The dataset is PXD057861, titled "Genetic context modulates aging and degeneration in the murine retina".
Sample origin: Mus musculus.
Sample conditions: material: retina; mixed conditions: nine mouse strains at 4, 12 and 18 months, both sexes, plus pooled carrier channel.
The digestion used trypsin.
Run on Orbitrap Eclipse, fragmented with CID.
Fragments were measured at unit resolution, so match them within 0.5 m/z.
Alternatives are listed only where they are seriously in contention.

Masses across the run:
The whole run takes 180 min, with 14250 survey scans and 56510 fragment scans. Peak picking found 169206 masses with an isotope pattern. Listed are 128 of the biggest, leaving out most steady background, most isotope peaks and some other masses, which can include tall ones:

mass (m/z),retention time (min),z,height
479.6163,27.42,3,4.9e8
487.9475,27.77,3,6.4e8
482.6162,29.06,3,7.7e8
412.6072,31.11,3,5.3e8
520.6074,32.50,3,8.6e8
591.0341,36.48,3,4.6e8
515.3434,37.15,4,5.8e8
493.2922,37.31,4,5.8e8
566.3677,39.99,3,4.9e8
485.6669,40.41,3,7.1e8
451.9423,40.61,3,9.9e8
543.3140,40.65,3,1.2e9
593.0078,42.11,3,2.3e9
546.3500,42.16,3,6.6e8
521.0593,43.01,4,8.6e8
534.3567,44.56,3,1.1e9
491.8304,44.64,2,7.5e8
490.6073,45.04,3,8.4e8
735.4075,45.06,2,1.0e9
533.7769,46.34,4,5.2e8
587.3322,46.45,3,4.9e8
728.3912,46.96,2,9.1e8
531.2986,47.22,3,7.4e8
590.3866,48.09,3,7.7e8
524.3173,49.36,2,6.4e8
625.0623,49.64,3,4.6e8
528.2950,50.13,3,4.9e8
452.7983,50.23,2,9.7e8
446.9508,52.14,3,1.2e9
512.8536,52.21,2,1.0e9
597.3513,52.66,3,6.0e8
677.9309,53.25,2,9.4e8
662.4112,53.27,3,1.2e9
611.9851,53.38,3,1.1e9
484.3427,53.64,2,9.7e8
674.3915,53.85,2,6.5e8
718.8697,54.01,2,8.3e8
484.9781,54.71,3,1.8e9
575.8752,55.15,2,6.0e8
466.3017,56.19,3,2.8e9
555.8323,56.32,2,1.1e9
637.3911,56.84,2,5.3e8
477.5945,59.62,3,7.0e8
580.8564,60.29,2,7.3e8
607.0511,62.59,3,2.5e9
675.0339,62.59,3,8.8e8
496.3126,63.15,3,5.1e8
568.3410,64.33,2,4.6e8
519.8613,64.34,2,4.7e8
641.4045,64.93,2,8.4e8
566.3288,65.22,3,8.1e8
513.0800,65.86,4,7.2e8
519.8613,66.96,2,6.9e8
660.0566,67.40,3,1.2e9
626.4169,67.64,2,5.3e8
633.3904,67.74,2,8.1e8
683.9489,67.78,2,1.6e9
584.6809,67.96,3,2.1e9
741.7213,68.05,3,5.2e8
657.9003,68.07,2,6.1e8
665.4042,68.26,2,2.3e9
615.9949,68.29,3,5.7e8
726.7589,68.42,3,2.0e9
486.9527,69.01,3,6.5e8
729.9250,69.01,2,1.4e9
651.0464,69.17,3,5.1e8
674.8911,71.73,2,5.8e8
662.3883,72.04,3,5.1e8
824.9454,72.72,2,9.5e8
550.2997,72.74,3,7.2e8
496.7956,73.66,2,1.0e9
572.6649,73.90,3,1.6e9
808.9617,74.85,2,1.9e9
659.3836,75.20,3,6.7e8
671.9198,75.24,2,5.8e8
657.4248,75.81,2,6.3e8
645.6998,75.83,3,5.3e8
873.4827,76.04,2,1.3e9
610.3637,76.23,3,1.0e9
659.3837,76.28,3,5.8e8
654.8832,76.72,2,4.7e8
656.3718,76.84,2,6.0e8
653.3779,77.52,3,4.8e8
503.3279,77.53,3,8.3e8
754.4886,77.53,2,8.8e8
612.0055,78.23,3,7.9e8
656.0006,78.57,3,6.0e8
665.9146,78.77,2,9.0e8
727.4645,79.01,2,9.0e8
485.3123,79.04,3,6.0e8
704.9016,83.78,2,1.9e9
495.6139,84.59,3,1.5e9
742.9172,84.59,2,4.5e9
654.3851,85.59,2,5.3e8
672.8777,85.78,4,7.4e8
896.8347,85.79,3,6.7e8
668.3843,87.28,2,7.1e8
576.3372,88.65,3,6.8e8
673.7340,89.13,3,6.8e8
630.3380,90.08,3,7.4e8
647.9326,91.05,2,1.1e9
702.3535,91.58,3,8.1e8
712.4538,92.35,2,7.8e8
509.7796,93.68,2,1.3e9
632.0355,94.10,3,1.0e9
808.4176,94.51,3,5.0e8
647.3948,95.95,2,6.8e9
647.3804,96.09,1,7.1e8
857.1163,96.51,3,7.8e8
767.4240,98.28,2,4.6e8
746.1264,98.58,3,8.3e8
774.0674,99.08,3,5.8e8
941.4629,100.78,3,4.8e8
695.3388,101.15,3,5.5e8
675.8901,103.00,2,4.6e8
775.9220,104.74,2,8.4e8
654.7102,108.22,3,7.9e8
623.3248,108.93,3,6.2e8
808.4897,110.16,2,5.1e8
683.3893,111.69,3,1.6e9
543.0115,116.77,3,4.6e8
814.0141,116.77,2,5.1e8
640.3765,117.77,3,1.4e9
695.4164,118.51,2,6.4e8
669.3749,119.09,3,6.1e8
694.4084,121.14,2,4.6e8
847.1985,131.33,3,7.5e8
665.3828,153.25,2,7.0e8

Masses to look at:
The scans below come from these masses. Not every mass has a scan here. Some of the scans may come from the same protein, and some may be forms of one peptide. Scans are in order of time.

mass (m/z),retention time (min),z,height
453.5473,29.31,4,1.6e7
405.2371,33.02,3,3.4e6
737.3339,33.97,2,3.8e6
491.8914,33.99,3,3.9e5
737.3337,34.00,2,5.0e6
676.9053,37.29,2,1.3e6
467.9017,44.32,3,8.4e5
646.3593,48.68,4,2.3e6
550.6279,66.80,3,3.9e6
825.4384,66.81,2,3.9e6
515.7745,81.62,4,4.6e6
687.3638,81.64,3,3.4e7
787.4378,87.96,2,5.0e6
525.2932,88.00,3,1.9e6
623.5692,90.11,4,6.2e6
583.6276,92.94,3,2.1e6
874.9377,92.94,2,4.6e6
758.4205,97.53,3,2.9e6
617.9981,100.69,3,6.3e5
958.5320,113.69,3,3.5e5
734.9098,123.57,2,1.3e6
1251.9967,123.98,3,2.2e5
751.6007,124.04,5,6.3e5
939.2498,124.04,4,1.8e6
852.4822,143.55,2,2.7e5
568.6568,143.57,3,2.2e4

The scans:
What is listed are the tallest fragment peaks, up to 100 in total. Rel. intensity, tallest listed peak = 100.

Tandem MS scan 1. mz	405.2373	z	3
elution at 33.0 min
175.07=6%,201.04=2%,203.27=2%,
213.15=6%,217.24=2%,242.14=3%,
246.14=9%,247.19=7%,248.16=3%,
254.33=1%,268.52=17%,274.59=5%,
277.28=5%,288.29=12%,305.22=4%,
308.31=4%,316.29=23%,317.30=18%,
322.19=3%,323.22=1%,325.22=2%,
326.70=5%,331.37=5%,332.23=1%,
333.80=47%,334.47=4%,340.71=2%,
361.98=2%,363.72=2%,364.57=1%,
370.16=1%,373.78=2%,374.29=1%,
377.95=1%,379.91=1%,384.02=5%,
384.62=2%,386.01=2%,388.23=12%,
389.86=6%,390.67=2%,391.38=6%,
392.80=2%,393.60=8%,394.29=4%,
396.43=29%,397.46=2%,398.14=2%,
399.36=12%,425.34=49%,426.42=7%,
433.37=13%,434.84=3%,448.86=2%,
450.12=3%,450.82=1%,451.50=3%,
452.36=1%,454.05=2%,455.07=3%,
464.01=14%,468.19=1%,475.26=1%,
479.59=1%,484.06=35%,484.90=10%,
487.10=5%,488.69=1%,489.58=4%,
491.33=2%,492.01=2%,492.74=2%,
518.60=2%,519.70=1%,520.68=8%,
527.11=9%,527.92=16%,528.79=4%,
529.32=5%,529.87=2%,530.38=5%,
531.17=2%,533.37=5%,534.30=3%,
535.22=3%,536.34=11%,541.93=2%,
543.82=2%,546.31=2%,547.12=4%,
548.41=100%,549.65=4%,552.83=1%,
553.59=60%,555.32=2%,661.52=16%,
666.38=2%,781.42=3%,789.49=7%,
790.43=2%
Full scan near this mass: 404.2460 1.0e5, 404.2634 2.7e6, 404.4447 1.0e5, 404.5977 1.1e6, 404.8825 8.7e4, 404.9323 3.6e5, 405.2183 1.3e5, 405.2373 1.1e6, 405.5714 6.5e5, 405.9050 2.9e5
Peptide call: [+304.2071]-QDIQHLR
P(correct): 0.99
Other possibilities: n/a
Protein: Sarcolemmal membrane-associated protein (Slmap, Q3URD3)
Fragment annotation:
b2	548.41
y4	553.59
y3	425.34
y5^2	333.80
b3	661.52
b5^2	464.01
b1	433.37
p-H2O^3	399.36
y2	288.29
y4-NH3	536.34
b6^2	520.68
b4	789.49
y3+i	426.42
y6^2	391.38
y4^2	277.28
y6	781.42
b4+i	790.43

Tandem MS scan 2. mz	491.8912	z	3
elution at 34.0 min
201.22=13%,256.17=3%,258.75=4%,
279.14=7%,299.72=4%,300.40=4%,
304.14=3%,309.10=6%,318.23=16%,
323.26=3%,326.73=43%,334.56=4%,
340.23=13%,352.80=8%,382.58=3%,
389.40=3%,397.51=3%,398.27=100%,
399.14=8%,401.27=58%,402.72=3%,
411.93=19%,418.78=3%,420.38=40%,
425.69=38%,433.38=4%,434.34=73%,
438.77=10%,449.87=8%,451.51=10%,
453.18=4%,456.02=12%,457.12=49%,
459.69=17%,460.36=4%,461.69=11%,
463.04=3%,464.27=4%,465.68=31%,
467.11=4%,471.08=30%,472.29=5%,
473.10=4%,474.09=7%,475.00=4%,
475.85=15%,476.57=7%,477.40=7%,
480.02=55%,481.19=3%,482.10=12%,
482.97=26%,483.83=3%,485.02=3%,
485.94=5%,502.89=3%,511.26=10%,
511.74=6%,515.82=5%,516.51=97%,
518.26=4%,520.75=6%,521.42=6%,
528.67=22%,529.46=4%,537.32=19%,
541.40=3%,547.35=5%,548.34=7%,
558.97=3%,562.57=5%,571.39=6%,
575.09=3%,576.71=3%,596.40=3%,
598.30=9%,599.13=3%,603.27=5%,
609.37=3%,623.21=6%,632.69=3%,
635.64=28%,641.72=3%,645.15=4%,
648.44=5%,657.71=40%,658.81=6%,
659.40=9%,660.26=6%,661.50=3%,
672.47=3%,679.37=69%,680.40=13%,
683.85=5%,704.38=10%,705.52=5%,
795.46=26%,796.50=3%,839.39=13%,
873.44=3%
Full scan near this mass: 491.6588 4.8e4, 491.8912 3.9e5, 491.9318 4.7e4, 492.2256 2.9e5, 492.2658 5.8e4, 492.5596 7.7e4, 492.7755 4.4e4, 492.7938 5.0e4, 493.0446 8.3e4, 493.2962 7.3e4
Peptide call: [+304.2071]-ESNC[+57.0215]YDPER
P(correct): 0.99
Other possibilities: n/a
Protein: Clathrin heavy chain 1 (Cltc, Q68FD5)
Fragment annotation:
b4^2	398.27
b1	434.34
y5	679.37
y3	401.27
b5^2	480.02
y6^2	420.38
b4	795.46
b6^2	537.32
y6	839.39
y5^2	340.23
y5+i	680.40
y3^2	201.22
b2	521.42
b4+i	796.50
y2	304.14

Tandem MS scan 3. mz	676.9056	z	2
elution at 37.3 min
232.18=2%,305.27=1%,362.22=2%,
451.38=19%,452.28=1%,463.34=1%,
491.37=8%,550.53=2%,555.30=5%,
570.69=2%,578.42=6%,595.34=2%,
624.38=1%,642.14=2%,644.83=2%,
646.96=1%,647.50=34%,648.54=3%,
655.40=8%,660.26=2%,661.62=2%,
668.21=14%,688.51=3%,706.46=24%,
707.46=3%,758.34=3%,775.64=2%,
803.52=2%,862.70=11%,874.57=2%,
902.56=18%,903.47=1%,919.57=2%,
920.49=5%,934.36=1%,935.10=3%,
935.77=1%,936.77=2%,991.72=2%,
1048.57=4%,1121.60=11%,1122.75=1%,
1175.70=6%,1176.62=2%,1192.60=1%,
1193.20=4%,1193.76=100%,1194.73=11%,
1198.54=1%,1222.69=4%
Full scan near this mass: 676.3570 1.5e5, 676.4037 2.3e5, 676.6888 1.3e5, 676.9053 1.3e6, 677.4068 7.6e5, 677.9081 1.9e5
Peptide call: [+304.2071]-GESQPVK[+304.2071]
P(correct): 0.99
Other possibilities: n/a
Protein: Clathrin heavy chain 1 (Cltc, Q68FD5)
Fragment annotation:
y3	647.50
b4	706.46
y1	451.38
b6	902.56
p-H2O^2	668.21
y5	862.70
b2	491.37
b3	578.42
b4-H2O	688.51
b4+i	707.46
y3+i	648.54
y4	775.64
b5	803.52
y6	991.72
b6+i	903.47
a2	463.34
y1+i	452.28

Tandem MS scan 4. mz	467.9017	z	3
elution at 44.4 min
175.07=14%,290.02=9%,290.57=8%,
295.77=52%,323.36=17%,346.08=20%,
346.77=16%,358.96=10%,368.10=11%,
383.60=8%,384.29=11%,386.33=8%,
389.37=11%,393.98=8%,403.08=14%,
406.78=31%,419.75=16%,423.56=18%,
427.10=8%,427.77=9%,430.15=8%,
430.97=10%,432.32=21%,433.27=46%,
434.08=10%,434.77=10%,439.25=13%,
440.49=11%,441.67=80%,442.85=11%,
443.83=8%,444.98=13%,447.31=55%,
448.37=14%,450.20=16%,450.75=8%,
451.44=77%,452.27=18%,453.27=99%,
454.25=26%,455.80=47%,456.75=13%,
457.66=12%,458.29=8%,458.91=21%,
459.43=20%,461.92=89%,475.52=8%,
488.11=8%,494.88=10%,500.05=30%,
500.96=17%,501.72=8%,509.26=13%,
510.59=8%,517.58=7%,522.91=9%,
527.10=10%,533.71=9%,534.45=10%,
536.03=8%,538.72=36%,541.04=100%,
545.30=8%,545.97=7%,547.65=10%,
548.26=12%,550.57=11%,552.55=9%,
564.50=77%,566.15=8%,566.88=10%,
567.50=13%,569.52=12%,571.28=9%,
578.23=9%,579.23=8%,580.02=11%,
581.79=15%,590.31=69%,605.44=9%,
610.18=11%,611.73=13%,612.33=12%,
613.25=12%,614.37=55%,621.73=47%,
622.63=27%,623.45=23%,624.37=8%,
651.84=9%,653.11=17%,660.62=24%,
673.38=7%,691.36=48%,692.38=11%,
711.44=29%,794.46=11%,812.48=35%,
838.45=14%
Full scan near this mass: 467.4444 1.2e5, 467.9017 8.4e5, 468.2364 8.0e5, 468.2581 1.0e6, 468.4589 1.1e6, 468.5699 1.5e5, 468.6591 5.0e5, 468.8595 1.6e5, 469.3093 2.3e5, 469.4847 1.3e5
Peptide call: [+304.2071]-QMFTHYDR
P(correct): 0.99
Other possibilities: n/a
Protein: Clathrin heavy chain 1 (Cltc, Q68FD5)
Fragment annotation:
y3	453.27
p-H2O^3	461.92
b2	564.50
y4	590.31
b7^2	614.37
y4^2	295.77
y5	691.36
b1	433.27
b4	812.48
b4^2	406.78
b3	711.44
y3+i	454.25
y6^2	419.75
y1	175.07
y6	838.45
y5+i	692.38
b1+i	434.08
b5^2	475.52
y5-H2O	673.38

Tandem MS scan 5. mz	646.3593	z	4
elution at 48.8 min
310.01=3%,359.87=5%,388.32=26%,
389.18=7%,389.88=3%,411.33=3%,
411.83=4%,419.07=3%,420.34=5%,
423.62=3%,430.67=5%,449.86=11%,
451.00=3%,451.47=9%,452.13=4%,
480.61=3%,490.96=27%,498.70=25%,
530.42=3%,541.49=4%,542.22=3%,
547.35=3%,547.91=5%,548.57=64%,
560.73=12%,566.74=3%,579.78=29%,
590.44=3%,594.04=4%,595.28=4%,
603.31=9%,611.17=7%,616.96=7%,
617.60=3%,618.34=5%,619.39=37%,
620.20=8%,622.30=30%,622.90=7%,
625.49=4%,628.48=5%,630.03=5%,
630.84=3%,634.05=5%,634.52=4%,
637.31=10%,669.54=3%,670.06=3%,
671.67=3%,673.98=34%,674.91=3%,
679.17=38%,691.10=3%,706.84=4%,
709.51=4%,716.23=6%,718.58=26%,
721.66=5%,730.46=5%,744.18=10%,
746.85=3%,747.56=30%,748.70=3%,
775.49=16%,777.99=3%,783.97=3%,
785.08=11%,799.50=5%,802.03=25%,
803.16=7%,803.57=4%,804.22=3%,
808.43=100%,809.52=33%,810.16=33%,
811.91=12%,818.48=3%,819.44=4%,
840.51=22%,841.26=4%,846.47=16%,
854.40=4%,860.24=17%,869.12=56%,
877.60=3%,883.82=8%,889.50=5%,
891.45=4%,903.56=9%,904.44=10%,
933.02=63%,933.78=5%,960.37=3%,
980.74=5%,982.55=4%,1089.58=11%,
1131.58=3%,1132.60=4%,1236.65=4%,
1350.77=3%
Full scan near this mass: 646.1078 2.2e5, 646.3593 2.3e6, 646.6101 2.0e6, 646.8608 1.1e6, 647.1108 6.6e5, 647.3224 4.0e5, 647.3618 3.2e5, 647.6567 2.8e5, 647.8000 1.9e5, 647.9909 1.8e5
Peptide call: [+304.2071]-DQAVGAGGEFGGHDK[+304.2071]PK[+304.2071]
P(correct): 0.99
Other possibilities: n/a
Protein: Vesicular inhibitory amino acid transporter (Slc32a1, O35633)
Fragment annotation:
y2 or y4^2	548.57
y13^2	933.02
y11^2	869.12
y15^3 or b15^3	679.17
b3	619.39
y7^2	673.98
y8^2	747.56
y13^3	622.30
y11^3	579.78
y3^2	490.96
b4	718.58
b5^2	388.32
b14^2	802.03
y8^3	498.70
y10^2	840.51
y11-H2O^2	860.24
b6	846.47
b5	775.49
y10^3	560.73
y9^2	811.91
b9	1089.58
b13^2	744.18
y12^2	904.44
b7	903.56
y1	451.47
b3+i	620.20
b1	420.34
y3	980.74
y14^2	982.55
b10	1236.65
b12	1350.77

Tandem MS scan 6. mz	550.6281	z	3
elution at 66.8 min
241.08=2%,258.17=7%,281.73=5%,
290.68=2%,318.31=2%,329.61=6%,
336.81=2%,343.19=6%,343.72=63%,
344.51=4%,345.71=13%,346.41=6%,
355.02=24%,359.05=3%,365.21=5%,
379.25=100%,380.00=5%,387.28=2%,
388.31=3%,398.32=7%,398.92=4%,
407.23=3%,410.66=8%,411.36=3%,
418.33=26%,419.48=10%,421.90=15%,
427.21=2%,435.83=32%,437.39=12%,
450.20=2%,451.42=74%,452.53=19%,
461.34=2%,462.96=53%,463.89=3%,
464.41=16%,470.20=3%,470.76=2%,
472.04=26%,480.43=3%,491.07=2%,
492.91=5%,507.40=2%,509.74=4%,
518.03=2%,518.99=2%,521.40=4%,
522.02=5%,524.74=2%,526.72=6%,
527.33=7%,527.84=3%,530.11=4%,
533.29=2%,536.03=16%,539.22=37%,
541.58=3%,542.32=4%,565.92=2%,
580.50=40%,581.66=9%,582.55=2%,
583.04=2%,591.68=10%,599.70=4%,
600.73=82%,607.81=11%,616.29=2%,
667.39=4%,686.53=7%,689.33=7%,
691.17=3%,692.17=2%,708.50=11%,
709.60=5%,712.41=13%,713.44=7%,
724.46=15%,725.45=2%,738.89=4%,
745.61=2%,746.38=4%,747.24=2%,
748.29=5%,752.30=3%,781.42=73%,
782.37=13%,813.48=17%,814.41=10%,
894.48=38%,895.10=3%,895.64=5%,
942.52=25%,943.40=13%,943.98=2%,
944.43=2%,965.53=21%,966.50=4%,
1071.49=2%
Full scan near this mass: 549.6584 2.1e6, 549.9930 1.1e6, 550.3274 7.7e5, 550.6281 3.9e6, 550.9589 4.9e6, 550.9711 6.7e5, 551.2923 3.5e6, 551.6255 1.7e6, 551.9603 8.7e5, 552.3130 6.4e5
Peptide call: [+304.2071]-FEMTEQEK[+304.2071]
P(correct): 0.99
Other possibilities: n/a
Protein: Sarcolemmal membrane-associated protein (Slmap, Q3URD3)
Fragment annotation:
b7^2	600.73
y1	451.42
b5-H2O^2	462.96
y2	580.50
b5^2	472.04
b5	942.52
y3^2	355.02
y1+i	452.53
b4	813.48
b6^2	536.03
b3	712.41
b5+i	943.40
y3	708.50
b4+i	814.41
y2+i	581.66
b3+i	713.44
y3+i	709.60

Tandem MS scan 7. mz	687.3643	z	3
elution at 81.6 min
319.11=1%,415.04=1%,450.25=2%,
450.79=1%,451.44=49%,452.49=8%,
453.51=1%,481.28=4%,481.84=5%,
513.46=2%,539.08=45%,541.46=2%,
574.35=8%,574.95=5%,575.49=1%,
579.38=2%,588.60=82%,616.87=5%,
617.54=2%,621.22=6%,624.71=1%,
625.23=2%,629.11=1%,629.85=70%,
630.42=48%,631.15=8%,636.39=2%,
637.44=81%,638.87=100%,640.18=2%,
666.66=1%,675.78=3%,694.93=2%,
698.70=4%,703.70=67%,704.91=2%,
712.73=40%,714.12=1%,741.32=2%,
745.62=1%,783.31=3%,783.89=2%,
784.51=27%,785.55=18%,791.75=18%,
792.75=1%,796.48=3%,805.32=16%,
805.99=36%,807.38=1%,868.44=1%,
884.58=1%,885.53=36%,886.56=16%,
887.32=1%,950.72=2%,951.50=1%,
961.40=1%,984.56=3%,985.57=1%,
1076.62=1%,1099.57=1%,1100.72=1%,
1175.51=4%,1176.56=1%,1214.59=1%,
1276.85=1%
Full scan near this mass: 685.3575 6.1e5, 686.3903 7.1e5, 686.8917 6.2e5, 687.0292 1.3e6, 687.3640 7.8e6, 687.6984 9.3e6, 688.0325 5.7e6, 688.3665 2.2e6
Peptide call: [+304.2071]-AHTMTDDVTFWK[+304.2071]
P(correct): 0.99
Other possibilities: n/a
Protein: Clathrin heavy chain 1 (Cltc, Q68FD5)
Fragment annotation:
b9^2	638.87
b8^2	588.60
y2	637.44
b9-H2O^2	629.85
y1	451.44
b7^2	539.08
b10^2	712.73
y4	885.53
y3	784.51
b11^2	805.32
y4+i	886.56
y1+i	452.49
b6^2	481.28
b8	1175.51
b11-H2O^2	796.48
y5	984.56
b2	513.46
y5+i	985.57
b8+i	1176.56

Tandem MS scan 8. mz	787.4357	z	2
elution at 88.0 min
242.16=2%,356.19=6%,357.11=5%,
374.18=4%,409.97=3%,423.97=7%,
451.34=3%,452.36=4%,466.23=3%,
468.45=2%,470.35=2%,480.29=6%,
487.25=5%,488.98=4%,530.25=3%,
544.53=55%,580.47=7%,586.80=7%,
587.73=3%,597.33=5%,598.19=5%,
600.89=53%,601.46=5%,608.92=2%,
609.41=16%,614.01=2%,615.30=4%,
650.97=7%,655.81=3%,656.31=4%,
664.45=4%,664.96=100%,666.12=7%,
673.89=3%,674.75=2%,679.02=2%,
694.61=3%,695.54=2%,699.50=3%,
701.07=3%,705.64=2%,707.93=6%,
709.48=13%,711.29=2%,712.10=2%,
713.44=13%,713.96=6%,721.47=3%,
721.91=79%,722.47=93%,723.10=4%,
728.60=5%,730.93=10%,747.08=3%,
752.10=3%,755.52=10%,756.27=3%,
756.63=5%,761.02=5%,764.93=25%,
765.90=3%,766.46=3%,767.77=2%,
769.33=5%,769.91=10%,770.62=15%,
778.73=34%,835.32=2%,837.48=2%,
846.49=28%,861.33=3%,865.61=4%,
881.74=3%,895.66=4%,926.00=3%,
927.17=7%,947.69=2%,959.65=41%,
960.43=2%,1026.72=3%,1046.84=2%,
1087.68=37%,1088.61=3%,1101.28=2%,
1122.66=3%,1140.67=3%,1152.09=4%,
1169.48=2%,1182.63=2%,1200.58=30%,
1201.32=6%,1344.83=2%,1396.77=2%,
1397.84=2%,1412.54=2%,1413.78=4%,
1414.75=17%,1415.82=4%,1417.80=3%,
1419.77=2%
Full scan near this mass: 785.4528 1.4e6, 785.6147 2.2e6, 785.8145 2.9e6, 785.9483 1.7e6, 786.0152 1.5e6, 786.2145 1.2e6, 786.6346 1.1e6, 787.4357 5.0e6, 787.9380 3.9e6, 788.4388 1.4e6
Peptide call: [+304.2071]-FQEHLQLQNL
P(correct): 0.99
Other possibilities: n/a
Protein: Clathrin heavy chain 1 (Cltc, Q68FD5)
Fragment annotation:
b8^2	664.96
b9^2	721.91
b6^2	544.53
b7^2	600.89
b5	959.65
b6	1087.68
p-H2O^2	778.73
b7	1200.58
b4	846.49
b3	709.48
b2	580.47
y6	728.60
b1	452.36
y7	865.61
y9	1122.66
b6+i	1088.61
y4-NH3	470.35

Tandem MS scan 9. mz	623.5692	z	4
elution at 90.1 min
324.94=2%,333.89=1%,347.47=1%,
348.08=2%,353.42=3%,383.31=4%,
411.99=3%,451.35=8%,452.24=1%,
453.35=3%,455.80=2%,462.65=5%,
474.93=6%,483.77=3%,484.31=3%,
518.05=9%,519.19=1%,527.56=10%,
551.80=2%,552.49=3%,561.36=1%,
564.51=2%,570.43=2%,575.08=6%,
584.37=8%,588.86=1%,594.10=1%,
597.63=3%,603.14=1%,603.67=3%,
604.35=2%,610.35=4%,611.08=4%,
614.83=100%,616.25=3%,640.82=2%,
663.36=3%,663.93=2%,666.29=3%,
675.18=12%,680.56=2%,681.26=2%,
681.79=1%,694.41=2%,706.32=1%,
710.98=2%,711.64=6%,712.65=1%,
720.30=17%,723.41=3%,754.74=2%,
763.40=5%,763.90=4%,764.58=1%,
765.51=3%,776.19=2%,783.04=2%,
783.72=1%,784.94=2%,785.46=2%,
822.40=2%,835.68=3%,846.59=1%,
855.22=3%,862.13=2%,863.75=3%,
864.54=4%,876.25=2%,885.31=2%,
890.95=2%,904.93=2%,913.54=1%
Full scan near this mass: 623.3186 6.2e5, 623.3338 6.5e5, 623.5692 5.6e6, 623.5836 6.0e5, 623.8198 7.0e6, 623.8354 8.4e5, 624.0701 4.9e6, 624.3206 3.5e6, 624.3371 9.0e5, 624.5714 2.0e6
Peptide call: [+304.2071]-SC[+57.0215]AAAGTEC[+57.0215]LISGWGNTK[+304.2071]
P(correct): 0.99
Other possibilities: n/a
Protein: Trypsin (P00761, Sus scrofa), a common contaminant
Fragment annotation:
b11^2 or y10^2	720.30
y7^2	527.56
y1	451.35
y4	723.41
b5	765.51
y12^2	835.68
b4	694.41
y1+i	452.24

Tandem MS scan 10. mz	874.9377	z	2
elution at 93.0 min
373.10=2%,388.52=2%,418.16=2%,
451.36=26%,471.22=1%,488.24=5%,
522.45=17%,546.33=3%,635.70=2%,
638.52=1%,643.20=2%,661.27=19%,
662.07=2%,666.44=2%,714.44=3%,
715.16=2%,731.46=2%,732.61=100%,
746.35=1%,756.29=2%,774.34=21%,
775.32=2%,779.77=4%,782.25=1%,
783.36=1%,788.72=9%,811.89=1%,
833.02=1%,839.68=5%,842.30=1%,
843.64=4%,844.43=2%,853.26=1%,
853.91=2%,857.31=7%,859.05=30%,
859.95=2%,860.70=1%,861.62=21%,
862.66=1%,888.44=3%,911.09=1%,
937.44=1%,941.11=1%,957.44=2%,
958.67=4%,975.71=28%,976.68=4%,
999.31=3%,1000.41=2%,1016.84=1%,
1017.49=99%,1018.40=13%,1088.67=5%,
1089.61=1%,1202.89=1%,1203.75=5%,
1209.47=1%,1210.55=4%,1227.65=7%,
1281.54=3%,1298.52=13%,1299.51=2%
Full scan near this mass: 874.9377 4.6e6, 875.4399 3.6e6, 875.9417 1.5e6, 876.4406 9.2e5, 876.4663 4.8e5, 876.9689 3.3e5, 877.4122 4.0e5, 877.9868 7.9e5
Peptide call: [+42.0106]-MDEQDLNEPLAK[+304.2071]
P(correct): 0.99
Other possibilities: n/a
Protein: Sarcolemmal membrane-associated protein (Slmap, Q3URD3)
Fragment annotation:
y4	732.61
b8	1017.49
y6	975.71
y1	451.36
y5	861.62
b6	774.34
b5	661.27
y2	522.45
b11	1298.52
b8+i	1018.40
y11^2	788.72
b10	1227.65
y8	1203.75
y7	1088.67
y6-NH3	958.67
b10-NH3	1210.55
y6+i	976.68
y5-H2O	843.64
b8-H2O	999.31
b4	546.33
b7	888.44
b11-NH3	1281.54
y9^2	666.44
b6+i	775.32
b11+i	1299.51
y7+i	1089.61
y5+i	862.66

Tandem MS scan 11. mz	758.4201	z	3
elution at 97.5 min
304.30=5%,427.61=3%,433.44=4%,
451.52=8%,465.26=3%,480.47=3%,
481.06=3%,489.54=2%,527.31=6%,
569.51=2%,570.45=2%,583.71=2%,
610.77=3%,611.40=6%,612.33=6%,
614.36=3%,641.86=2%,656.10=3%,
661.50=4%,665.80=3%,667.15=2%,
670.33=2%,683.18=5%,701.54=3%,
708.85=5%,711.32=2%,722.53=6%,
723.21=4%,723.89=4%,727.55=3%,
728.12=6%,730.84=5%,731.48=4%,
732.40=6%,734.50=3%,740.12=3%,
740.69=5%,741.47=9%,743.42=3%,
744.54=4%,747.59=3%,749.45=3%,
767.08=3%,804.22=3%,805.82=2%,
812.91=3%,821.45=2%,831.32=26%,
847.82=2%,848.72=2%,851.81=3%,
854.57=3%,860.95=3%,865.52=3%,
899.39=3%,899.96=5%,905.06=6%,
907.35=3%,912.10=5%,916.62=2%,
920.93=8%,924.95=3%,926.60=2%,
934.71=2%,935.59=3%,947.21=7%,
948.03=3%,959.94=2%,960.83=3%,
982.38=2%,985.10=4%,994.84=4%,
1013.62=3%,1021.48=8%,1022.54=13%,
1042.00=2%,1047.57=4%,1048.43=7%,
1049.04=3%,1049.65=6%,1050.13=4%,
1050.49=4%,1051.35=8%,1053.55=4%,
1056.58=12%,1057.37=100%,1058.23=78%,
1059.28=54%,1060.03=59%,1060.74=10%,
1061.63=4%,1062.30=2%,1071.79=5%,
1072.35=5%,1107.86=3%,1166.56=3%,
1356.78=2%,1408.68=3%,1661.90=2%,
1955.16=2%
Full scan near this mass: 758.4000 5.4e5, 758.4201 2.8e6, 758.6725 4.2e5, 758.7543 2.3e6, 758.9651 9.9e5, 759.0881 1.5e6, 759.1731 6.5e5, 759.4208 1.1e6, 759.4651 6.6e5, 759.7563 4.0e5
Peptide call: [+304.2071]-C[+57.0215]FELQALLEEERK[+304.2071]
P(correct): 0.90
Other possibilities: n/a
Protein: Sarcolemmal membrane-associated protein (Slmap, Q3URD3)
Fragment annotation:
y11^2	831.32
b3	741.47
y1	451.52
y12^2	905.06
b12^2	912.10
b6	1053.55
b4	854.57
b7	1166.56
y6	1107.86
b1	465.26
b9	1408.68
y10^2	767.08
y4	865.52
y11	1661.90

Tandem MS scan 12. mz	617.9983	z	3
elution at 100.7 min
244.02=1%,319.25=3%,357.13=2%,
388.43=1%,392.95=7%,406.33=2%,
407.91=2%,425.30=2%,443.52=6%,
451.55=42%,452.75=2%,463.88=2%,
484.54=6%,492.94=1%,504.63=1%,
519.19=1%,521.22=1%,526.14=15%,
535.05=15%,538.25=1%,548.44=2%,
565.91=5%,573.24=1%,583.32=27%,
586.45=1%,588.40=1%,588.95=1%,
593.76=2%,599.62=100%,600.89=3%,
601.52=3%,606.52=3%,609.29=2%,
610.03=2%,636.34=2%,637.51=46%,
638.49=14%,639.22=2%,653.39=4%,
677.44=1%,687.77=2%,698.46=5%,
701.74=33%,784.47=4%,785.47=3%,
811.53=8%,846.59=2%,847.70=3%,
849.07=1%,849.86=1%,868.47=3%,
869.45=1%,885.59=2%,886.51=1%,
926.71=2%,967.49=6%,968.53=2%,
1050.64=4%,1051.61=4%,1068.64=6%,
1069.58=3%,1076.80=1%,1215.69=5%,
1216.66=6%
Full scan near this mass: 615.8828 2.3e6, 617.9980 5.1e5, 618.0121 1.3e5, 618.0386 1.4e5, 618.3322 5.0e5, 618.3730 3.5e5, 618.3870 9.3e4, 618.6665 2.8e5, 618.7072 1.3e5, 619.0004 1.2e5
Relative to scan 7, this peptide measures about 208.10 Da lighter. Recurring here: that scan's y1, y2 and y3. Shifted by that mass, divided by the ion's charge: that scan's b8 to 967.49 (b6 here), b9^2 to 535.05 (b7^2 here), b11^2 to 701.74 (b9^2 here).
Peptide call: [+304.2071]-TMTDDVTFWK[+304.2071]
P(correct): 0.99
Other possibilities: n/a
Protein: Clathrin heavy chain 1 (Cltc, Q68FD5)
Fragment annotation:
b8-H2O^2	599.62
y2	637.51
y1	451.55
b9^2	701.74
b7^2	535.05
b7-H2O^2	526.14
y3^2	392.95
b7	1068.64
b6	967.49
y4^2	443.52
b8	1215.69
b7-H2O	1050.64
y3	784.47
b5	868.47
b7+i	1069.58
y2^2	319.25
b6+i	968.53
b5+i	869.45

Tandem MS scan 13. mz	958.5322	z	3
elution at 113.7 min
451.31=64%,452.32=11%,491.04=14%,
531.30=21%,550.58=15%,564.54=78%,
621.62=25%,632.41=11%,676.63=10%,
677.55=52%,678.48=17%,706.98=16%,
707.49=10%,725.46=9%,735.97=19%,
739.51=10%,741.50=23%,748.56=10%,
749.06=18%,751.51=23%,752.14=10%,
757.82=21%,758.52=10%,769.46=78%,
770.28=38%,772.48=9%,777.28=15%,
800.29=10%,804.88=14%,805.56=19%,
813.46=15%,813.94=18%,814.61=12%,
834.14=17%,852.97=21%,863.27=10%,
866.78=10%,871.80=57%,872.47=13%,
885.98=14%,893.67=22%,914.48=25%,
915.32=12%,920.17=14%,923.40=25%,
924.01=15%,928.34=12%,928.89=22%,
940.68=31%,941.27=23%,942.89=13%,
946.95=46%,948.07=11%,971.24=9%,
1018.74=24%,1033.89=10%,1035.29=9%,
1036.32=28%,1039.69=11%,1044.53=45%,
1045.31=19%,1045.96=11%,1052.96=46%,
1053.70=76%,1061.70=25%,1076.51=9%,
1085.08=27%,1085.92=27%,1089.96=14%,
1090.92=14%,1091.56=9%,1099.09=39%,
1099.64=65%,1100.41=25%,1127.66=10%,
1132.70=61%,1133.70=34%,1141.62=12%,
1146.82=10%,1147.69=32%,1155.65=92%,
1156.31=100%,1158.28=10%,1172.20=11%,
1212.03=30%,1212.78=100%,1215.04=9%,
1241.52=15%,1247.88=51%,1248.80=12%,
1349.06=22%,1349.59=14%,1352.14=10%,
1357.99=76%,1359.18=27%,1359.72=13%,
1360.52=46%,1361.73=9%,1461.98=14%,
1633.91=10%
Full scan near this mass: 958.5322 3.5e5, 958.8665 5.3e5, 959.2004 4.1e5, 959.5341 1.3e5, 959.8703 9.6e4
Peptide call: [+304.2071]-IITHPNFNGNTLDND[-18.0106]IMLIK[+304.2071]
P(correct): 0.70
Other possibilities: none of these (0.30)
Protein: Trypsin (P00761, Sus scrofa), a common contaminant, if the peptide is right
Fragment annotation:
b18^2	1155.65
b4	769.46
y2 or b7^2	564.54
y1	451.31
y7	1132.70
b13^2	871.80
y3	677.55
y8	1247.88
y16^2	1052.96
b17^2	1099.09
b4+i	770.28
y7+i	1133.70
b19^2	1212.03
b8^2	621.62
y6	1018.74
b4-H2O	751.51
a4	741.50
b12^2	813.94
y3+i	678.48
b10^2	706.98
b6^2	491.04
y10	1461.98
y8+i	1248.80
y1+i	452.32
b3	632.41
y18^2	1172.20
b18-H2O^2	1146.82
b7	1127.66

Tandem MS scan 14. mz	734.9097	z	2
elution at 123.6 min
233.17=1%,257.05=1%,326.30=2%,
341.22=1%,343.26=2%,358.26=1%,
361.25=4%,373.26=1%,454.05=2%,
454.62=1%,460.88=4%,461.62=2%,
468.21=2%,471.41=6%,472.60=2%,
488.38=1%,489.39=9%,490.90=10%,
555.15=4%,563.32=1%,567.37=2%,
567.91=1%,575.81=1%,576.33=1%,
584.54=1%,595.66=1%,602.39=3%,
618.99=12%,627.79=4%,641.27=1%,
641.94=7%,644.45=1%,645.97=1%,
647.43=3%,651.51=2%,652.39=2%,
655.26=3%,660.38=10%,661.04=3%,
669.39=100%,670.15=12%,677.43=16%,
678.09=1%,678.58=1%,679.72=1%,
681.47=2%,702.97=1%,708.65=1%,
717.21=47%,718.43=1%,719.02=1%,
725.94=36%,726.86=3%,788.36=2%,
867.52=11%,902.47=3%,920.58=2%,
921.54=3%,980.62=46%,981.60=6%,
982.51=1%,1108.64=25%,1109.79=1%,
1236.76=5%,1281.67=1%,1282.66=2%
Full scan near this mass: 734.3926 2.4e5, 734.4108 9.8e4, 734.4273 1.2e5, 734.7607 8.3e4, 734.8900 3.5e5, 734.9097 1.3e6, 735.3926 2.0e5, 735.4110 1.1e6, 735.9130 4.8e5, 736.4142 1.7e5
Peptide call: [+304.2071]-YVNWIQQTI
P(correct): 0.99
Other possibilities: n/a
Protein: Trypsin (P00761, Sus scrofa), a common contaminant
Fragment annotation:
b5	980.62
p-H2O^2	725.94
b6	1108.64
b4	867.52
y4	489.39
y4-H2O	471.41
b5+i	981.60
b7	1236.76
y3	361.25
y7	902.47
y5	602.39
y3-H2O	343.26
b3	681.47
b1	468.21
y4-H2O+i	472.60
b6+i	1109.79

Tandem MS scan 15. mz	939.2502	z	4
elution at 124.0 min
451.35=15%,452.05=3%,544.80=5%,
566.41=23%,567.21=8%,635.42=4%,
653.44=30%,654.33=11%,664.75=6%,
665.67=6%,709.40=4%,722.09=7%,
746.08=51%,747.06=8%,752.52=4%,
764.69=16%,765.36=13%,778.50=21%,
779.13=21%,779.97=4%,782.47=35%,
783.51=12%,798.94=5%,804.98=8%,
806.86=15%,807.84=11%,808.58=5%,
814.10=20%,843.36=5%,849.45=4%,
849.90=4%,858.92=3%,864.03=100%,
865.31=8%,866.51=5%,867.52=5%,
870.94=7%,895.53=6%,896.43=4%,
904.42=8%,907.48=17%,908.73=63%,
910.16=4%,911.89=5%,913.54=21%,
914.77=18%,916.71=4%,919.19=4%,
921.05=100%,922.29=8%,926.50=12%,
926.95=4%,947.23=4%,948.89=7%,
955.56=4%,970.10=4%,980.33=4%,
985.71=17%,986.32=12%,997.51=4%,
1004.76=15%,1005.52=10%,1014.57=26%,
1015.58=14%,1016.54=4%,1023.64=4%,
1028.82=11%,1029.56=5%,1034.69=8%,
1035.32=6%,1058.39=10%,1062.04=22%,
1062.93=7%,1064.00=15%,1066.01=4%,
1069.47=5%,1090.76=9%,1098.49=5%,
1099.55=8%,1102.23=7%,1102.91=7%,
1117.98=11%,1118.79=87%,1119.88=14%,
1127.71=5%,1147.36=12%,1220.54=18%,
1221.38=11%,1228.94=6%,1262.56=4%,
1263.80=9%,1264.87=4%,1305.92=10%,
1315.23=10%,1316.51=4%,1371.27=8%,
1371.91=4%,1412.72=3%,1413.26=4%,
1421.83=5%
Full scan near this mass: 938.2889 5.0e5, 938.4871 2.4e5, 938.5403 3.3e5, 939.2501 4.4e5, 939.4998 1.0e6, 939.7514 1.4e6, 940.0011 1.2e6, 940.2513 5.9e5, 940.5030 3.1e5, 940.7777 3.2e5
Peptide call: [+304.2071]-FQEHLQLQNLGINPANIGFSTLTMESDK[+304.2071]
P(correct): 0.99
Other possibilities: n/a
Protein: Clathrin heavy chain 1 (Cltc, Q68FD5)
Fragment annotation:
y4	782.47
y3	653.44
y6	1014.57
y2	566.41
y5	913.54
b10^2	778.50
b19^2	1220.54
y1	451.35
b15^2	1004.76
y6+i	1015.58
y4+i	783.51
y3+i	654.33
b20^2	1263.80
y5-H2O	895.53
y7	1127.71
y6-NH3	997.51
y5-H2O+i	896.43
y3-H2O	635.42
b3	709.40

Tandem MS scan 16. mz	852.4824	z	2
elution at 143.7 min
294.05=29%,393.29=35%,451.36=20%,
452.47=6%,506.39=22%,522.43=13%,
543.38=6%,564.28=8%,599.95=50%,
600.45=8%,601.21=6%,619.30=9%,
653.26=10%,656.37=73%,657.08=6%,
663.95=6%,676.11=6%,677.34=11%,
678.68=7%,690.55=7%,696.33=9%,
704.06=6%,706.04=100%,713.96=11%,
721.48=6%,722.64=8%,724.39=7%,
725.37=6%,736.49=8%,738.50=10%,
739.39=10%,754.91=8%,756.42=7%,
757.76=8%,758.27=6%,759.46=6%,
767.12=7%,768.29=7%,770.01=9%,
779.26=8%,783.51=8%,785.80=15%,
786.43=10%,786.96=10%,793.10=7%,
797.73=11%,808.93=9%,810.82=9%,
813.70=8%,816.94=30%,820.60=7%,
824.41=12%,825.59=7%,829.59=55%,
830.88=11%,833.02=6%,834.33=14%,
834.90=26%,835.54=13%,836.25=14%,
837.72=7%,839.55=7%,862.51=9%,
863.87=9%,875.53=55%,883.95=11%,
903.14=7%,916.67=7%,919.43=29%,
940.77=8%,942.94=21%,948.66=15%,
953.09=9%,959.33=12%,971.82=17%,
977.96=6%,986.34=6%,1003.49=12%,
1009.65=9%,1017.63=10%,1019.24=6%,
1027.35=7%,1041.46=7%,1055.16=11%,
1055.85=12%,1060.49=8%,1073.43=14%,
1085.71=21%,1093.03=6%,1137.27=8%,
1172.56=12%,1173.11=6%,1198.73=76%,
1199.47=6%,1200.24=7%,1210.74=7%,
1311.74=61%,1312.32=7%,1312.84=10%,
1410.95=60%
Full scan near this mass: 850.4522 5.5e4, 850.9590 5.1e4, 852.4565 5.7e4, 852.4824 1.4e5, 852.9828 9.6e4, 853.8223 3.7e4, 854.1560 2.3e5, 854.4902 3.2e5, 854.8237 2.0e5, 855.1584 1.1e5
Peptide call: [+304.2071]-LTDQLPLIIVC[+57.0215]D
P(correct): 0.99
Other possibilities: n/a
Protein: Clathrin heavy chain 1 (Cltc, Q68FD5)
Fragment annotation:
b8	1198.73
b9	1311.74
b10	1410.95
b5	875.53
y7	829.59
y3	393.29
y2	294.05
y4	506.39
b7	1085.71
y5	619.30

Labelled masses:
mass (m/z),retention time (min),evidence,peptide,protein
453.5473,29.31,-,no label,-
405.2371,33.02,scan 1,[+304.2071]-QDIQHLR,Slmap
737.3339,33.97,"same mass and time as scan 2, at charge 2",[+304.2071]-ESNC[+57.0215]YDPER,Cltc
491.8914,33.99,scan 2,[+304.2071]-ESNC[+57.0215]YDPER,Cltc
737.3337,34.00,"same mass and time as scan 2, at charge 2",[+304.2071]-ESNC[+57.0215]YDPER,Cltc
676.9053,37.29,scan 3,[+304.2071]-GESQPVK[+304.2071],Cltc
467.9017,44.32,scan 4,[+304.2071]-QMFTHYDR,Cltc
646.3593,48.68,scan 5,[+304.2071]-DQAVGAGGEFGGHDK[+304.2071]PK[+304.2071],Slc32a1
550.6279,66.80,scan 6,[+304.2071]-FEMTEQEK[+304.2071],Slmap
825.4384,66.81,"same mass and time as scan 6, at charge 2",[+304.2071]-FEMTEQEK[+304.2071],Slmap
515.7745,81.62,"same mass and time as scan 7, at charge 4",[+304.2071]-AHTMTDDVTFWK[+304.2071],Cltc
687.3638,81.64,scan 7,[+304.2071]-AHTMTDDVTFWK[+304.2071],Cltc
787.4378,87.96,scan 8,[+304.2071]-FQEHLQLQNL,Cltc
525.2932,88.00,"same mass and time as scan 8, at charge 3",[+304.2071]-FQEHLQLQNL,Cltc
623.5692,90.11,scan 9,[+304.2071]-SC[+57.0215]AAAGTEC[+57.0215]LISGWGNTK[+304.2071],"Trypsin (P00761) of Sus scrofa, a contaminant"
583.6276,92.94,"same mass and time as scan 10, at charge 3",[+42.0106]-MDEQDLNEPLAK[+304.2071],Slmap
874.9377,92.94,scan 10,[+42.0106]-MDEQDLNEPLAK[+304.2071],Slmap
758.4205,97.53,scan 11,[+304.2071]-C[+57.0215]FELQALLEEERK[+304.2071],Slmap
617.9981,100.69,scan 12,[+304.2071]-TMTDDVTFWK[+304.2071],Cltc
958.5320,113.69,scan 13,[+304.2071]-IITHPNFNGNTLDND[-18.0106]IMLIK[+304.2071] (uncertain),"Trypsin (P00761) of Sus scrofa, a contaminant, if the peptide is right"
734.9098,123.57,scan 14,[+304.2071]-YVNWIQQTI,"Trypsin (P00761) of Sus scrofa, a contaminant"
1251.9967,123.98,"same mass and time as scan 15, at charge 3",[+304.2071]-FQEHLQLQNLGINPANIGFSTLTMESDK[+304.2071],Cltc
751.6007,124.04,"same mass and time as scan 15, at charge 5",[+304.2071]-FQEHLQLQNLGINPANIGFSTLTMESDK[+304.2071],Cltc
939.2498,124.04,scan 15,[+304.2071]-FQEHLQLQNLGINPANIGFSTLTMESDK[+304.2071],Cltc
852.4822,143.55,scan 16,[+304.2071]-LTDQLPLIIVC[+57.0215]D,Cltc
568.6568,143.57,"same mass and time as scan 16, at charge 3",[+304.2071]-LTDQLPLIIVC[+57.0215]D,Cltc

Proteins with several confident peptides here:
- Scans 1, 6, 10 and 11: 4 peptides of Sarcolemmal membrane-associated protein (Slmap, Q3URD3). These scans cover residues 484-495, 514-520, 537-549 and 785-792 of its 845 residues.
- Scans 2, 3, 4, 7, 8, 12, 15 and 16: 8 peptides of Clathrin heavy chain 1 (Cltc, Q68FD5). These scans cover residues 9-36, 101-112, 134-140, 603-610, 750-758 and 768-779 of its 1675 residues.
- Scans 9 and 14: 2 peptides of Trypsin (P00761, Sus scrofa), a common contaminant. These scans cover residues 116-133 and 220-228 of its 231 residues. Scan 13 may belong here too.